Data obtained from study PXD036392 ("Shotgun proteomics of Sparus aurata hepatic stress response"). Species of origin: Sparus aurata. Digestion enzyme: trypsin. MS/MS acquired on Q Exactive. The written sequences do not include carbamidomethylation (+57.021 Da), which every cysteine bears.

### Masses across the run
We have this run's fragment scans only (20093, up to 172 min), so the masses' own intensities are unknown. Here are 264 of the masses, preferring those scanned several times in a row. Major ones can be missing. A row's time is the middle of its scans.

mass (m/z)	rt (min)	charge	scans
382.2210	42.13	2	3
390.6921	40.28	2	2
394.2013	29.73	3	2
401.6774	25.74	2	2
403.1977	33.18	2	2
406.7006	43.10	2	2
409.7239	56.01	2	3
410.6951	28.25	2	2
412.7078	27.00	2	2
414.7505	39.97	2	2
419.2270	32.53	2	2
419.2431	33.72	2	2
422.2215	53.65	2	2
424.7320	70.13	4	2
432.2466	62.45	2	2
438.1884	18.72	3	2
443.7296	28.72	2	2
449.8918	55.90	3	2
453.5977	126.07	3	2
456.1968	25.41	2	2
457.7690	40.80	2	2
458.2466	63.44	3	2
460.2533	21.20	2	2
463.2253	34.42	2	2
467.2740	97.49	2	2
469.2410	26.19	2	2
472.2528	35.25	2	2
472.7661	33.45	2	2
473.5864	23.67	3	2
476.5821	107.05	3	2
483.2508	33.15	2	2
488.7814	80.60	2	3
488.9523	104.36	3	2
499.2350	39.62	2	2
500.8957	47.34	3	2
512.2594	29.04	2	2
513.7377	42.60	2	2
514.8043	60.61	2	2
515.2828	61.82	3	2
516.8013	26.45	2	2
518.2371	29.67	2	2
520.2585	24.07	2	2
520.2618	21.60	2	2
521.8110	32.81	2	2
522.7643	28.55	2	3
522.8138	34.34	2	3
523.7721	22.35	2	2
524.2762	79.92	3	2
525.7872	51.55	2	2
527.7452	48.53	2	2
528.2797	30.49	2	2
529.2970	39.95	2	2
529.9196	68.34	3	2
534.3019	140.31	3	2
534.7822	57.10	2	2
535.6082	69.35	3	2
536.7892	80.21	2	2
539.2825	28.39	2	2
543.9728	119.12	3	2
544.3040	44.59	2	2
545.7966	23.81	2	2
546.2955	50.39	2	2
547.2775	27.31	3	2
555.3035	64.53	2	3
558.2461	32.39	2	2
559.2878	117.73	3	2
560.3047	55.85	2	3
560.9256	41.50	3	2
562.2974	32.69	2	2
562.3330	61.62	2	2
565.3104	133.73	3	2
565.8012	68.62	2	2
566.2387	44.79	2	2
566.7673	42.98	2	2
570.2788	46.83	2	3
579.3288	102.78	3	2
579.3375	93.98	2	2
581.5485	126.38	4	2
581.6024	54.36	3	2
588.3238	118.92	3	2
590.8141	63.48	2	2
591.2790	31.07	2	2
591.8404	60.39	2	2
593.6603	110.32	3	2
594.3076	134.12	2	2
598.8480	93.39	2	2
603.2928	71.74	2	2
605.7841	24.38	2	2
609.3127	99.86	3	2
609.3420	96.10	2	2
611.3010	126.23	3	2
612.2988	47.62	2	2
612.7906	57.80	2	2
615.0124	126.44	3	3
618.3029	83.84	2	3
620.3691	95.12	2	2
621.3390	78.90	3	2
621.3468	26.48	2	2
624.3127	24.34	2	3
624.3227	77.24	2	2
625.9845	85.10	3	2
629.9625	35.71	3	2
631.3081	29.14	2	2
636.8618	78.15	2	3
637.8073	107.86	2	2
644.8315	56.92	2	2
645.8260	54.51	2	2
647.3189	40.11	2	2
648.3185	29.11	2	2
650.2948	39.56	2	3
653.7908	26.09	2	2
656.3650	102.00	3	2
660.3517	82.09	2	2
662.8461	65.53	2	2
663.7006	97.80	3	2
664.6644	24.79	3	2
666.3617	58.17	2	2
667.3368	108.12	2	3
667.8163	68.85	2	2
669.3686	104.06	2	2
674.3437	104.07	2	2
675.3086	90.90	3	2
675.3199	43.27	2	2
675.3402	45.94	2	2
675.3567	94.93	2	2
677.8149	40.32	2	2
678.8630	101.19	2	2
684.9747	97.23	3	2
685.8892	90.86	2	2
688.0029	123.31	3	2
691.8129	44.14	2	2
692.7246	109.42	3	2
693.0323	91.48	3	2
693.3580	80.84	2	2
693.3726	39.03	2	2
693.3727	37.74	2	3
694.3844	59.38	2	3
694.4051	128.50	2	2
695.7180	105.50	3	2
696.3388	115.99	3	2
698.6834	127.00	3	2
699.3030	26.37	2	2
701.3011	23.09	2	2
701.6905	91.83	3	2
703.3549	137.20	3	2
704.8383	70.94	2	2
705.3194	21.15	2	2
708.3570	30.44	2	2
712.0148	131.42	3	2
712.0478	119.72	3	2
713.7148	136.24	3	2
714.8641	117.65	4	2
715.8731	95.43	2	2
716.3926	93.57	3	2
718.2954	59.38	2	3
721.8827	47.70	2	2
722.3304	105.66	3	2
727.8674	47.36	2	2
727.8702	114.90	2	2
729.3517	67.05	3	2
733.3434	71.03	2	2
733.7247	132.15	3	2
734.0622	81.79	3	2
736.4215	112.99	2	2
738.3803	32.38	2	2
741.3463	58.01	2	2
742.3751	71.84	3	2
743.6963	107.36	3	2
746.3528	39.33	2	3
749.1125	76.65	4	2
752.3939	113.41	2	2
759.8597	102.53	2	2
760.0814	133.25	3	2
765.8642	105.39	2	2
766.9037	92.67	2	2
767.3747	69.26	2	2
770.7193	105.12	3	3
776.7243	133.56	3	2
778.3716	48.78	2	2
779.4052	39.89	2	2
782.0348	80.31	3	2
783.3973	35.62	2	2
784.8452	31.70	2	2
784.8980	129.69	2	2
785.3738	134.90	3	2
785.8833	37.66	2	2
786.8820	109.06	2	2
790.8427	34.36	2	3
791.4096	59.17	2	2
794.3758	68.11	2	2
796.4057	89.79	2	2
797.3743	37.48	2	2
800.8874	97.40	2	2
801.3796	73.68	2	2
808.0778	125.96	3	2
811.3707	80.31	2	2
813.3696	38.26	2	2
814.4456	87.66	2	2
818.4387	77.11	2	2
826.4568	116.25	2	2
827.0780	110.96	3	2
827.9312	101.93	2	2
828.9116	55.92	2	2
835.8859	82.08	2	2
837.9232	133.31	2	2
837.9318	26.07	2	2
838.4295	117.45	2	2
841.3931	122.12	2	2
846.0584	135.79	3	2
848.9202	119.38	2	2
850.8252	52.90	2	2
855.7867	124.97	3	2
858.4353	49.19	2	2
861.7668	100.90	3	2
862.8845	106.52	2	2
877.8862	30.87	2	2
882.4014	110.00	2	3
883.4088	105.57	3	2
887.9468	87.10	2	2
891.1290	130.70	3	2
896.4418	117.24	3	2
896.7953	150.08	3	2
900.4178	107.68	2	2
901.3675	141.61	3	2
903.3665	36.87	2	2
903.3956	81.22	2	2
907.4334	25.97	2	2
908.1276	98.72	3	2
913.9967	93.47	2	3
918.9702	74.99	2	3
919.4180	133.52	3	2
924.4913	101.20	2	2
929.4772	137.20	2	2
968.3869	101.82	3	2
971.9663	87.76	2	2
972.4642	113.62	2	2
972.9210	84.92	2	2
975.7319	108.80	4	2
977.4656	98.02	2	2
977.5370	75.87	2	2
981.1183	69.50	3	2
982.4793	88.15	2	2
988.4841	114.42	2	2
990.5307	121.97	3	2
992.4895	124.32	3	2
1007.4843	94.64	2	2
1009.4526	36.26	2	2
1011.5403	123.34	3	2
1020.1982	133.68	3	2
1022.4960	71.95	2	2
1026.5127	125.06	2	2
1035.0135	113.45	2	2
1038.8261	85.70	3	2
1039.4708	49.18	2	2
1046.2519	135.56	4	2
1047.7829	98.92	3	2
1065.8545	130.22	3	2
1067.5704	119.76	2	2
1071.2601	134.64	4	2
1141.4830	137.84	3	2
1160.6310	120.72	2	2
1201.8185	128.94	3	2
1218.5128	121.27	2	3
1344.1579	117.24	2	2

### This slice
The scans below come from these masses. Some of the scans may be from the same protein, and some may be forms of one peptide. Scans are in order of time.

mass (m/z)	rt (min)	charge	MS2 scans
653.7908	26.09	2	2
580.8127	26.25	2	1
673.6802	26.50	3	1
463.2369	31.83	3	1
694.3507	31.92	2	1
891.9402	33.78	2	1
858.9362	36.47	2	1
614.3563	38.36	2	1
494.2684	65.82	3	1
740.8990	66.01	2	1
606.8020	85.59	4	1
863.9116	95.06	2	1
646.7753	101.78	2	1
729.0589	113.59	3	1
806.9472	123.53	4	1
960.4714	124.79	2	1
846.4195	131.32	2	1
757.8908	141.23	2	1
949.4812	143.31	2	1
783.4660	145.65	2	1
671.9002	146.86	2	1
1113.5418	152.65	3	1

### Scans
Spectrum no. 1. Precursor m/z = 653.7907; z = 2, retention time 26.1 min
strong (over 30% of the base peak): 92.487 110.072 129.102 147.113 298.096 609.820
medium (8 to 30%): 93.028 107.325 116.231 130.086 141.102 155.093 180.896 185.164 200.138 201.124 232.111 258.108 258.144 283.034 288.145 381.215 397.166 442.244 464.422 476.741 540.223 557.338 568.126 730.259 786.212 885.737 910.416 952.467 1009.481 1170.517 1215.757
Ranked matches: {"HCVSMDTSLEK": "90%"}
Source protein: Leucine rich pentatricopeptide repeat containing (LRPPRC, A0A671YBL8)
Ions assigned:
y1	147.113
y8	910.416
y9	1009.481
b2	298.096
b3	397.166
b6	730.259
y1-H2O	129.102
y1-NH3	130.086
y2-H2O	258.144
immonium H	110.072

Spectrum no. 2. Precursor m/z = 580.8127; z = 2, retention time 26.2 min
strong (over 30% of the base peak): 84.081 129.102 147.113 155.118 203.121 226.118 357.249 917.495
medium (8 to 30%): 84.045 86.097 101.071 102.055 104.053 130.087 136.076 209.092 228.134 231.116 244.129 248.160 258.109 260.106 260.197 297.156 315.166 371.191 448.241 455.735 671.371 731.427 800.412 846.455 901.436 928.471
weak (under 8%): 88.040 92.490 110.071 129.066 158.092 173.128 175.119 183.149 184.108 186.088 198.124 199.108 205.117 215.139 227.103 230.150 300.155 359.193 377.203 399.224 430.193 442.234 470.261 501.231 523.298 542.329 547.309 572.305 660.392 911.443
Ranked matches: {"DKADALVAETK": "99%"}
Source protein: PYD and CARD domain containing (LOC115567534, A0A671Y314)
Ions assigned:
y1	147.113
y2	248.160
y3	377.203
y4	448.241
y5	547.309
y6	660.392
y7	731.427
y8	846.455
y9	917.495
y10^2	523.298
b2	244.129
b3	315.166
b4	430.193
b5	501.231
y1-H2O	129.102
y1-NH3	130.087
y2-H2O	230.150
y3-H2O	359.193
b2-H2O	226.118
b2-NH3	227.103
b3-H2O	297.156
a1	88.040
int ADA	258.109
int DAL	300.155
int ADAL	371.191
int DALV	399.224
immonium E-H2O	84.045
immonium K-NH3	84.081
immonium L/I	86.097
immonium E	102.055
Apparently also in the isolation window: VMQEEGQPLK (2+, m/z 579.79): b2 231.116, y2 260.197, y3 357.249, y5 542.329, y6 671.371, y7 800.412, y8 928.471

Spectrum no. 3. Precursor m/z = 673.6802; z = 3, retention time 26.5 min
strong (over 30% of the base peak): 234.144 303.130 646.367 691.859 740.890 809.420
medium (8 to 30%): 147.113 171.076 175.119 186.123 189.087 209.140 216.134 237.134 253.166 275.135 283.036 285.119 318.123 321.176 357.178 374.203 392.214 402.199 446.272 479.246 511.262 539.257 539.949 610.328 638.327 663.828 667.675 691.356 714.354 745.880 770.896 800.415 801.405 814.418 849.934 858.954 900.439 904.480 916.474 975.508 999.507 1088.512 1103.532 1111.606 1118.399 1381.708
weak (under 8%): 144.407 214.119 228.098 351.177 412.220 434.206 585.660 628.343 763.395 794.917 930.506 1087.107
Ranked matches: {"STNVHVYSRPGASAISASSK": "99%"}
Source protein: Catalase (CAT, M9P0A8)
Ions assigned:
y1	147.113
y2	234.144
y3	321.176
y4	392.214
y5	479.246
y11	975.508
y14	1381.708
y14^2	691.356
y15^2	740.890
y16^2	809.420
y17^2	858.954
b2	189.087
b3	303.130
b4	402.199
b5	539.257
b6	638.327
b14^2	714.354
b15^2	770.896
b16^2	814.418
b17^2	849.934
y2-H2O	216.134
y4-H2O	374.203
y16-H2O^2	800.415
b2-H2O	171.076
b3-H2O	285.119
a3	275.135
a5	511.262
a6	610.328
p-H2O^3	667.675
int NV-CO	186.123
int VH-CO	209.140
int NV	214.119
int VH	237.134
int NVH	351.177
y14^2 13C	691.859

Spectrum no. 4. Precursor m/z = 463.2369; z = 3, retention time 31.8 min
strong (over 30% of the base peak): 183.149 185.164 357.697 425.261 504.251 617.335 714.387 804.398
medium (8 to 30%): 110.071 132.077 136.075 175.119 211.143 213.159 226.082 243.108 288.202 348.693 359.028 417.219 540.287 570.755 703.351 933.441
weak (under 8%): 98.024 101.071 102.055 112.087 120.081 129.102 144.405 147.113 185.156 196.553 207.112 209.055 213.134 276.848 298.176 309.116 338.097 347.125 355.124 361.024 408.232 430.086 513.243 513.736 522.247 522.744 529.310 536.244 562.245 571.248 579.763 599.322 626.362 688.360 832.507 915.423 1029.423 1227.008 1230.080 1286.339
Ranked matches: {"VINQETYDHIR": "99%"}
Source protein: PYD and CARD domain containing (LOC115567534, A0A671Y314)
Ions assigned:
y1	175.119
y2	288.202
y3	425.261
y3^2	213.134
y4	540.287
y5	703.351
y6	804.398
y7	933.441
b2	213.159
y3-NH3	408.232
y7-H2O	915.423
y8-H2O^2	522.247
y8-NH3^2	522.744
y9-NH3^2	579.763
a2	185.164
immonium Q	101.071
immonium E	102.055
immonium H	110.071
immonium R-NH3	112.087
immonium Y	136.075
Apparently also in the isolation window: LVPLSGGQR (2+, m/z 463.77): y4 417.219, y5 504.251, y6 617.335, y7 714.387

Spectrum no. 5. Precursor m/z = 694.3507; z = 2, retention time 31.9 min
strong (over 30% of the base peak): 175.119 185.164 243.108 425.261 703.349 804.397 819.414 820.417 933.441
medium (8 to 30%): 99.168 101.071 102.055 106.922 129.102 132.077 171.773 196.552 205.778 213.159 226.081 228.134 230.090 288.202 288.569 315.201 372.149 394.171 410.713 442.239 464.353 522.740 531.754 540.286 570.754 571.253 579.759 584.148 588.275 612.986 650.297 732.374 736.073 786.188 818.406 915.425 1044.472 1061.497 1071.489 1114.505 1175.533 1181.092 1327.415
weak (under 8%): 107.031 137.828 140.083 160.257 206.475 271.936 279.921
Same neutral mass as scan 4, in a different charge state and at about the same time. Shared peaks include that scan's b2, y1, y2, y3, y4, y5, y6 and y7.
Ranked matches: {"VINQETYDHIR": "99%"}
Source protein: PYD and CARD domain containing (LOC115567534, A0A671Y314)
Ions assigned:
y1	175.119
y2	288.202
y3	425.261
y4	540.286
y5	703.349
y6	804.397
y7	933.441
y8	1061.497
y9	1175.533
y9^2	588.275
b2	213.159
y7-H2O	915.425
y8-NH3	1044.472
y8-NH3^2	522.740
y9-NH3^2	579.759
a2	185.164
int IN	228.134
int NQ	243.108
int NQE	372.149
immonium Q	101.071
immonium E	102.055

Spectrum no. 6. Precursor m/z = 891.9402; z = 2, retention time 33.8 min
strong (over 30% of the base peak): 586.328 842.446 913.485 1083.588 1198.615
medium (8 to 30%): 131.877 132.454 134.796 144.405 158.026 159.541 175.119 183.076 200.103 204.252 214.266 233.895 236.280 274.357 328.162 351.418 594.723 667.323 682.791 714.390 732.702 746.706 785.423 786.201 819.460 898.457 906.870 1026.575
Ranked matches: no peptide assigned

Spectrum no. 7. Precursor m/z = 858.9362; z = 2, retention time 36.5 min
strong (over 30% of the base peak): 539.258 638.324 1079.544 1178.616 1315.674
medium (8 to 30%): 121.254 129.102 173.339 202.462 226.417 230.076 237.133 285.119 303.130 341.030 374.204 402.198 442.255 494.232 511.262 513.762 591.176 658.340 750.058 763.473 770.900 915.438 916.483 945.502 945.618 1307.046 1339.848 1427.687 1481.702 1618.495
Compared with scan 3, this peptide measures about 302.16 Da lighter. The peaks in common include that scan's b3, b4, b5, b6 and b15^2. Moved by the same mass, divided by the ion's charge: scan 3's y14 to 1079.544 (y11 here), y16^2 to 658.340 (y13^2 here).
Ranked matches: {"STNVHVYSRPGASAISA": "90%"}
Source protein: Catalase (CAT, M9P0A8)
Ions assigned:
y10	916.483
y11	1079.544
y12	1178.616
y13	1315.674
y13^2	658.340
b3	303.130
b4	402.198
b5	539.258
b6	638.324
b15^2	770.900
b3-H2O	285.119
b9-H2O^2	513.762
a4	374.204
a5	511.262
int VH	237.133

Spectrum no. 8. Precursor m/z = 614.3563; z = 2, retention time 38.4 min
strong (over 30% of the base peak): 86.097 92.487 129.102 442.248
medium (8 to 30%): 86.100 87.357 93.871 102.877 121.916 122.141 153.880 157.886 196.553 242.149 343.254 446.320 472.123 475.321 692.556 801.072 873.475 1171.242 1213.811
Ranked matches: {"GALLVDRVEQK": "60%"}
Source protein: Uncharacterized protein (LOC115568978, A0A671UC62), if the peptide is right
Ions assigned:
y7	873.475
b3	242.149
y1-H2O	129.102
immonium L/I	86.097

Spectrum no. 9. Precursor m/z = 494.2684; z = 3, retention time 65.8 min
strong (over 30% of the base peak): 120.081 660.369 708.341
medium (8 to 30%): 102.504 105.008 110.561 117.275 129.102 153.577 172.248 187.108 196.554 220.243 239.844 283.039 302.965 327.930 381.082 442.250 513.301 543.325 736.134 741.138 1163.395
Ranked matches: {"KAEAIFIGGGNTFR": "60%"}
Source protein: dipeptidase E (si:dkey-69o16.5, A0A671V2F8), if the peptide is right
Ions assigned:
y7	708.341
b5	513.301
b6	660.369
immonium F	120.081

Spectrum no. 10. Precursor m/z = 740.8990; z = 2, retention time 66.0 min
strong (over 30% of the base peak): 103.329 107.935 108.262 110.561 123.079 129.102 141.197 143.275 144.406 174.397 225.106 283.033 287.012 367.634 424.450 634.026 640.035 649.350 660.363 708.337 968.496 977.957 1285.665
Ranked matches: {"KAEAIFIGGGNTFR": "60%"}
Source protein: dipeptidase E (si:dkey-69o16.5, A0A671V2F8), if the peptide is right
Ions assigned:
y7	708.337
y9	968.496
b6	660.363

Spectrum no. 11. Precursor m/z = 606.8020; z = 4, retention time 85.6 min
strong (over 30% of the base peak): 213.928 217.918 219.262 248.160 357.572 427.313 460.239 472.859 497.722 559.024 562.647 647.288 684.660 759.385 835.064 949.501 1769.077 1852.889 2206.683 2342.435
Ranked matches: {"AAHYEIGDHMVSLIQPTTPDTK": "60%"}
Source protein: a variant or close relative of Uncharacterized protein (LOC115568978, A0A671UC62), if the peptide is right
Ions assigned:
y2	248.160
y4	460.239
y7	759.385
b9^2	497.722
b12-H2O^2	647.288

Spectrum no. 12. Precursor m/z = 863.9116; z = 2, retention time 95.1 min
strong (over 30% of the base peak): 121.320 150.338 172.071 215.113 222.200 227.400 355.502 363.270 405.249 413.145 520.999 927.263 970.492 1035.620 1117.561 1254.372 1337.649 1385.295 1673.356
Ranked matches: {"GGGAFGYFEVTHDITR": "90%"}
Source protein: Catalase (CAT, M9P0A8)
Ions assigned:
y8	970.492
y9	1117.561
y11	1337.649
b3	172.071

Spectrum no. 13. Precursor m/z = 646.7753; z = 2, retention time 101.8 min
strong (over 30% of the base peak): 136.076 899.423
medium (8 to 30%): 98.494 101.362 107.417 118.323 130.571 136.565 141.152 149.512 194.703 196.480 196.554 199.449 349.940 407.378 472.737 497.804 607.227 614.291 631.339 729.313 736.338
Ranked matches: {"DDYGLDFYER": "90%"}
Source protein: Dehydrogenase/reductase (SDR family) member 9 (DHRS9, A0A671TML1)
Ions assigned:
y4	614.291
y5	729.313
y7	899.423
immonium Y	136.076

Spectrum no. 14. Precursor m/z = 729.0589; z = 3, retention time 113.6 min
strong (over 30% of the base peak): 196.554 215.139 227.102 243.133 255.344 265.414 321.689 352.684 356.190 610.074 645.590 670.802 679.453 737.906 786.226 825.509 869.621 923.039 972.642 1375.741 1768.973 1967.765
Ranked matches: {"IEEIPEVPLVVEDKVEGYK": "60%"}
Source protein: Ribosomal protein L4 (RPL4, A0A671VF19), if the peptide is right
Ions assigned:
y12	1375.741
y13^2	737.906
b2	243.133
a2	215.139

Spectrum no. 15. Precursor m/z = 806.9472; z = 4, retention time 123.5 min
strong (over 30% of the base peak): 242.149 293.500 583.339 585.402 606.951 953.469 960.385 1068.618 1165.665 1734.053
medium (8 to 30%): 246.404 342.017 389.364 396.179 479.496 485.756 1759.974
Ranked matches: {"AAVAWEPNKPLVIEEIEVAPPQANELRIK": "60%"}
Source protein: Alcohol dehydrogenase 1 (LOC115566466, A0A671WN04), if the peptide is right
Ions assigned:
y9	1068.618
y10	1165.665
y10^2	583.339
b3	242.149

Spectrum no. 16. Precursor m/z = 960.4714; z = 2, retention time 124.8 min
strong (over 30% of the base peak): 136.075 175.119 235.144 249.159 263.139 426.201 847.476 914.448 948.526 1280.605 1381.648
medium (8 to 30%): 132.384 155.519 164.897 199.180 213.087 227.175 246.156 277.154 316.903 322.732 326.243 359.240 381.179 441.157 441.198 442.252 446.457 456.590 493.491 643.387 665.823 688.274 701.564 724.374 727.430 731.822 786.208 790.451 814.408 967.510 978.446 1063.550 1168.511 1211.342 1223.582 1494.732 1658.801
Ranked matches: {"YVYITGCDTGFGNLLAR": "99%"}
Source protein: Dehydrogenase/reductase (SDR family) member 9 (DHRS9, A0A671TML1)
Ions assigned:
y1	175.119
y2	246.156
y3	359.240
y6	643.387
y7	790.451
y8	847.476
y9	948.526
y10	1063.550
y11	1223.582
y12	1280.605
y13	1381.648
y14	1494.732
b2	263.139
b3	426.201
a2	235.144
int LL-CO	199.180
int LL	227.175
int YI-CO	249.159
int YI	277.154
immonium Y	136.075

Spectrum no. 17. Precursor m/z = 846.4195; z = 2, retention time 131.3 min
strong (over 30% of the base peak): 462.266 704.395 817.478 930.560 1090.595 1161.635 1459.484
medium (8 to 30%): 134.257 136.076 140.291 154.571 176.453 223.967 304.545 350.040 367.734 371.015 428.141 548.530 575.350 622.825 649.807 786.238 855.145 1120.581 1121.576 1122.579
Ranked matches: {"GAGTDEACLIEILSSR": "90%"}
Source protein: Annexin (LOC115571266, A0A671XDR7)
Ions assigned:
y4	462.266
y5	575.350
y6	704.395
y7	817.478
y8	930.560
y9	1090.595
y10	1161.635

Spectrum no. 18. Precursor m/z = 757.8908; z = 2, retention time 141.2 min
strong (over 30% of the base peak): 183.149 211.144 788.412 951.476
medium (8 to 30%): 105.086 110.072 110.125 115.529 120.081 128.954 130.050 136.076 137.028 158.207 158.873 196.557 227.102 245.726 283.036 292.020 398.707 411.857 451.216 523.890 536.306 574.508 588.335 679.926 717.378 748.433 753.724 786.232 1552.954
Ranked matches: {"(-17.03)-QLEPIYAEAAGELK": "90%"}
Source protein: Protein disulfide-isomerase (LOC115582785, A0A671XF93)
Ions assigned:
y6	588.335
y7	717.378
y8	788.412
y9	951.476
b4	451.216
immonium Y	136.076

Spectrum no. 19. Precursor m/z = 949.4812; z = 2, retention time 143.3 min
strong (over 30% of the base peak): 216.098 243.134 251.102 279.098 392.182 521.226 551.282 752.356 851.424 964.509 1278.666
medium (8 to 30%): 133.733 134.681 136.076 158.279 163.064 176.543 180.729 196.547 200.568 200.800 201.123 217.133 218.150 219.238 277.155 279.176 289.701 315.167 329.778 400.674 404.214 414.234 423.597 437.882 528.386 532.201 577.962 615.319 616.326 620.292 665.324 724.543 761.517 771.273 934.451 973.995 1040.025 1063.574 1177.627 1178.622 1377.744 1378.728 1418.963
Ranked matches: {"DYLEVTNVIVSNFGEAK": "99%"}
Source protein: PYD and CARD domain containing (LOC115567534, A0A671Y314)
Ions assigned:
y2	218.150
y4	404.214
y5	551.282
y6	665.324
y7	752.356
y8	851.424
y9	964.509
y10	1063.574
y11	1177.627
y12	1278.666
y13	1377.744
b2	279.098
b3	392.182
b4	521.226
b5	620.292
b8	934.451
y2-NH3	201.123
a2	251.102
int TN	216.098
int LE	243.134
int YL	277.155
int VTN	315.167
int VTNV	414.234
immonium Y	136.076
y11 13C	1178.622

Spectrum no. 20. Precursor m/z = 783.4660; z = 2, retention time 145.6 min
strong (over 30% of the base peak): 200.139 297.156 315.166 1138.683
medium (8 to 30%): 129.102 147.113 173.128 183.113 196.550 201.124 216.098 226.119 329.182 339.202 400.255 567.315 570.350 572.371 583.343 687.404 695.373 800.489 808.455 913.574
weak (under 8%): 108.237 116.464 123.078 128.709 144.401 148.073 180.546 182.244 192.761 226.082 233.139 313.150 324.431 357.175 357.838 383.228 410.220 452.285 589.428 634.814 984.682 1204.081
Ranked matches: {"VTNIPQILDQLLAK": "99%"}
Source protein: a variant or close relative of PYD and CARD domain containing (LOC115567534, A0A671Y314)
Ions assigned:
y1	147.113
y5	572.371
y6	687.404
y7	800.489
y8	913.574
y10	1138.683
b2	201.124
b3	315.166
y1-H2O	129.102
y2-H2O	200.139
b2-H2O	183.113
b3-H2O	297.156
a2	173.128
int TN	216.098
int PQ	226.119
int TNI	329.182
int IPQ	339.202
int LDQ	357.175
int IPQI	452.285
int PQILD	567.315
int PQILDQ	695.373

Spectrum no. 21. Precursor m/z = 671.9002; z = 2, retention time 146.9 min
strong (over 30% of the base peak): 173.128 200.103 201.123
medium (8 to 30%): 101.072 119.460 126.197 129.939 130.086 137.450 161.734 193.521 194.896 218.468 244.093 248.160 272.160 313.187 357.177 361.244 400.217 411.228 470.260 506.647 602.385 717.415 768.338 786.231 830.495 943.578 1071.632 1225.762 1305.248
Ranked matches: {"SIAQILDQLLTK": "99%"}
Source protein: PYD and CARD domain containing (LOC115567534, A0A671Y314)
Ions assigned:
y2	248.160
y3	361.244
y5	602.385
y6	717.415
y7	830.495
y8	943.578
y9	1071.632
b2	201.123
b3	272.160
b4	400.217
y1-NH3	130.086
a2	173.128
int AQ	200.103
int DQ	244.093
int IAQ	313.187
int LDQ	357.177
int QILD	470.260
immonium Q	101.072

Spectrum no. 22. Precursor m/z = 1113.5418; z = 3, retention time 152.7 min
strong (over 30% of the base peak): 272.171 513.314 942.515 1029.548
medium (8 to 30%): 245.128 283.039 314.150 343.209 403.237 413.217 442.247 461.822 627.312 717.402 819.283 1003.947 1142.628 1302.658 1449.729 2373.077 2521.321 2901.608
Ranked matches: {"DVPFSVPDTITTWETEAFCLSPQGFGLAPR": "90%"}
Source protein: a variant or close relative of Uncharacterized protein (LOC115568978, A0A671UC62)
Ions assigned:
y2	272.171
y3	343.209
y5	513.314
y7	717.402
y9	942.515
y10	1029.548
y11	1142.628
y12	1302.658
y13	1449.729
b6-H2O	627.312
int PF	245.128

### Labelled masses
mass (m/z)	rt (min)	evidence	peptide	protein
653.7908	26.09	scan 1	HCVSMDTSLEK	LRPPRC
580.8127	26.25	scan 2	DKADALVAETK	PYD and CARD domain containing (A0A671Y314)
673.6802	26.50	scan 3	STNVHVYSRPGASAISASSK	CAT
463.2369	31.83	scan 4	VINQETYDHIR	PYD and CARD domain containing (A0A671Y314)
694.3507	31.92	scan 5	VINQETYDHIR	PYD and CARD domain containing (A0A671Y314)
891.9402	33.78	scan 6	unknown	-
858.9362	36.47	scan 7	STNVHVYSRPGASAISA	CAT
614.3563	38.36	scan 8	GALLVDRVEQK (uncertain)	Uncharacterized protein (A0A671UC62), if the peptide is right
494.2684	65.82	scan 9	KAEAIFIGGGNTFR (uncertain)	si:dkey-69o16.5, if the peptide is right
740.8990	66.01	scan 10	KAEAIFIGGGNTFR (uncertain)	si:dkey-69o16.5, if the peptide is right
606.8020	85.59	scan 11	AAHYEIGDHMVSLIQPTTPDTK (uncertain)	a variant or close relative of Uncharacterized protein (A0A671UC62), if the peptide is right
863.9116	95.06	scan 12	GGGAFGYFEVTHDITR	CAT
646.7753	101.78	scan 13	DDYGLDFYER	DHRS9
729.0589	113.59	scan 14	IEEIPEVPLVVEDKVEGYK (uncertain)	RPL4, if the peptide is right
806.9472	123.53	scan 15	AAVAWEPNKPLVIEEIEVAPPQANELRIK (uncertain)	Alcohol dehydrogenase 1 (A0A671WN04), if the peptide is right
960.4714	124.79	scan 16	YVYITGCDTGFGNLLAR	DHRS9
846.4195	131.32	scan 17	GAGTDEACLIEILSSR	Annexin (A0A671XDR7)
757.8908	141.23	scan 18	(-17.03)-QLEPIYAEAAGELK	Protein disulfide-isomerase (A0A671XF93)
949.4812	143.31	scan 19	DYLEVTNVIVSNFGEAK	PYD and CARD domain containing (A0A671Y314)
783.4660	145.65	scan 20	VTNIPQILDQLLAK	a variant or close relative of PYD and CARD domain containing (A0A671Y314)
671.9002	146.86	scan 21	SIAQILDQLLTK	PYD and CARD domain containing (A0A671Y314)
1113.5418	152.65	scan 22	DVPFSVPDTITTWETEAFCLSPQGFGLAPR	a variant or close relative of Uncharacterized protein (A0A671UC62)

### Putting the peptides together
- Scans 2, 4, 5, 19, 20 and 21: 5 peptides of PYD and CARD domain containing (LOC115567534, A0A671Y314) or of its close relatives.
- Scans 3, 7 and 12: 3 peptides of Catalase (CAT, M9P0A8). These scans cover residues 78-93 and 509-528 of its 529 residues.
- Scans 13 and 16: 2 peptides of Dehydrogenase/reductase (SDR family) member 9 (DHRS9, A0A671TML1). These scans cover residues 31-47 and 236-245 of its 317 residues.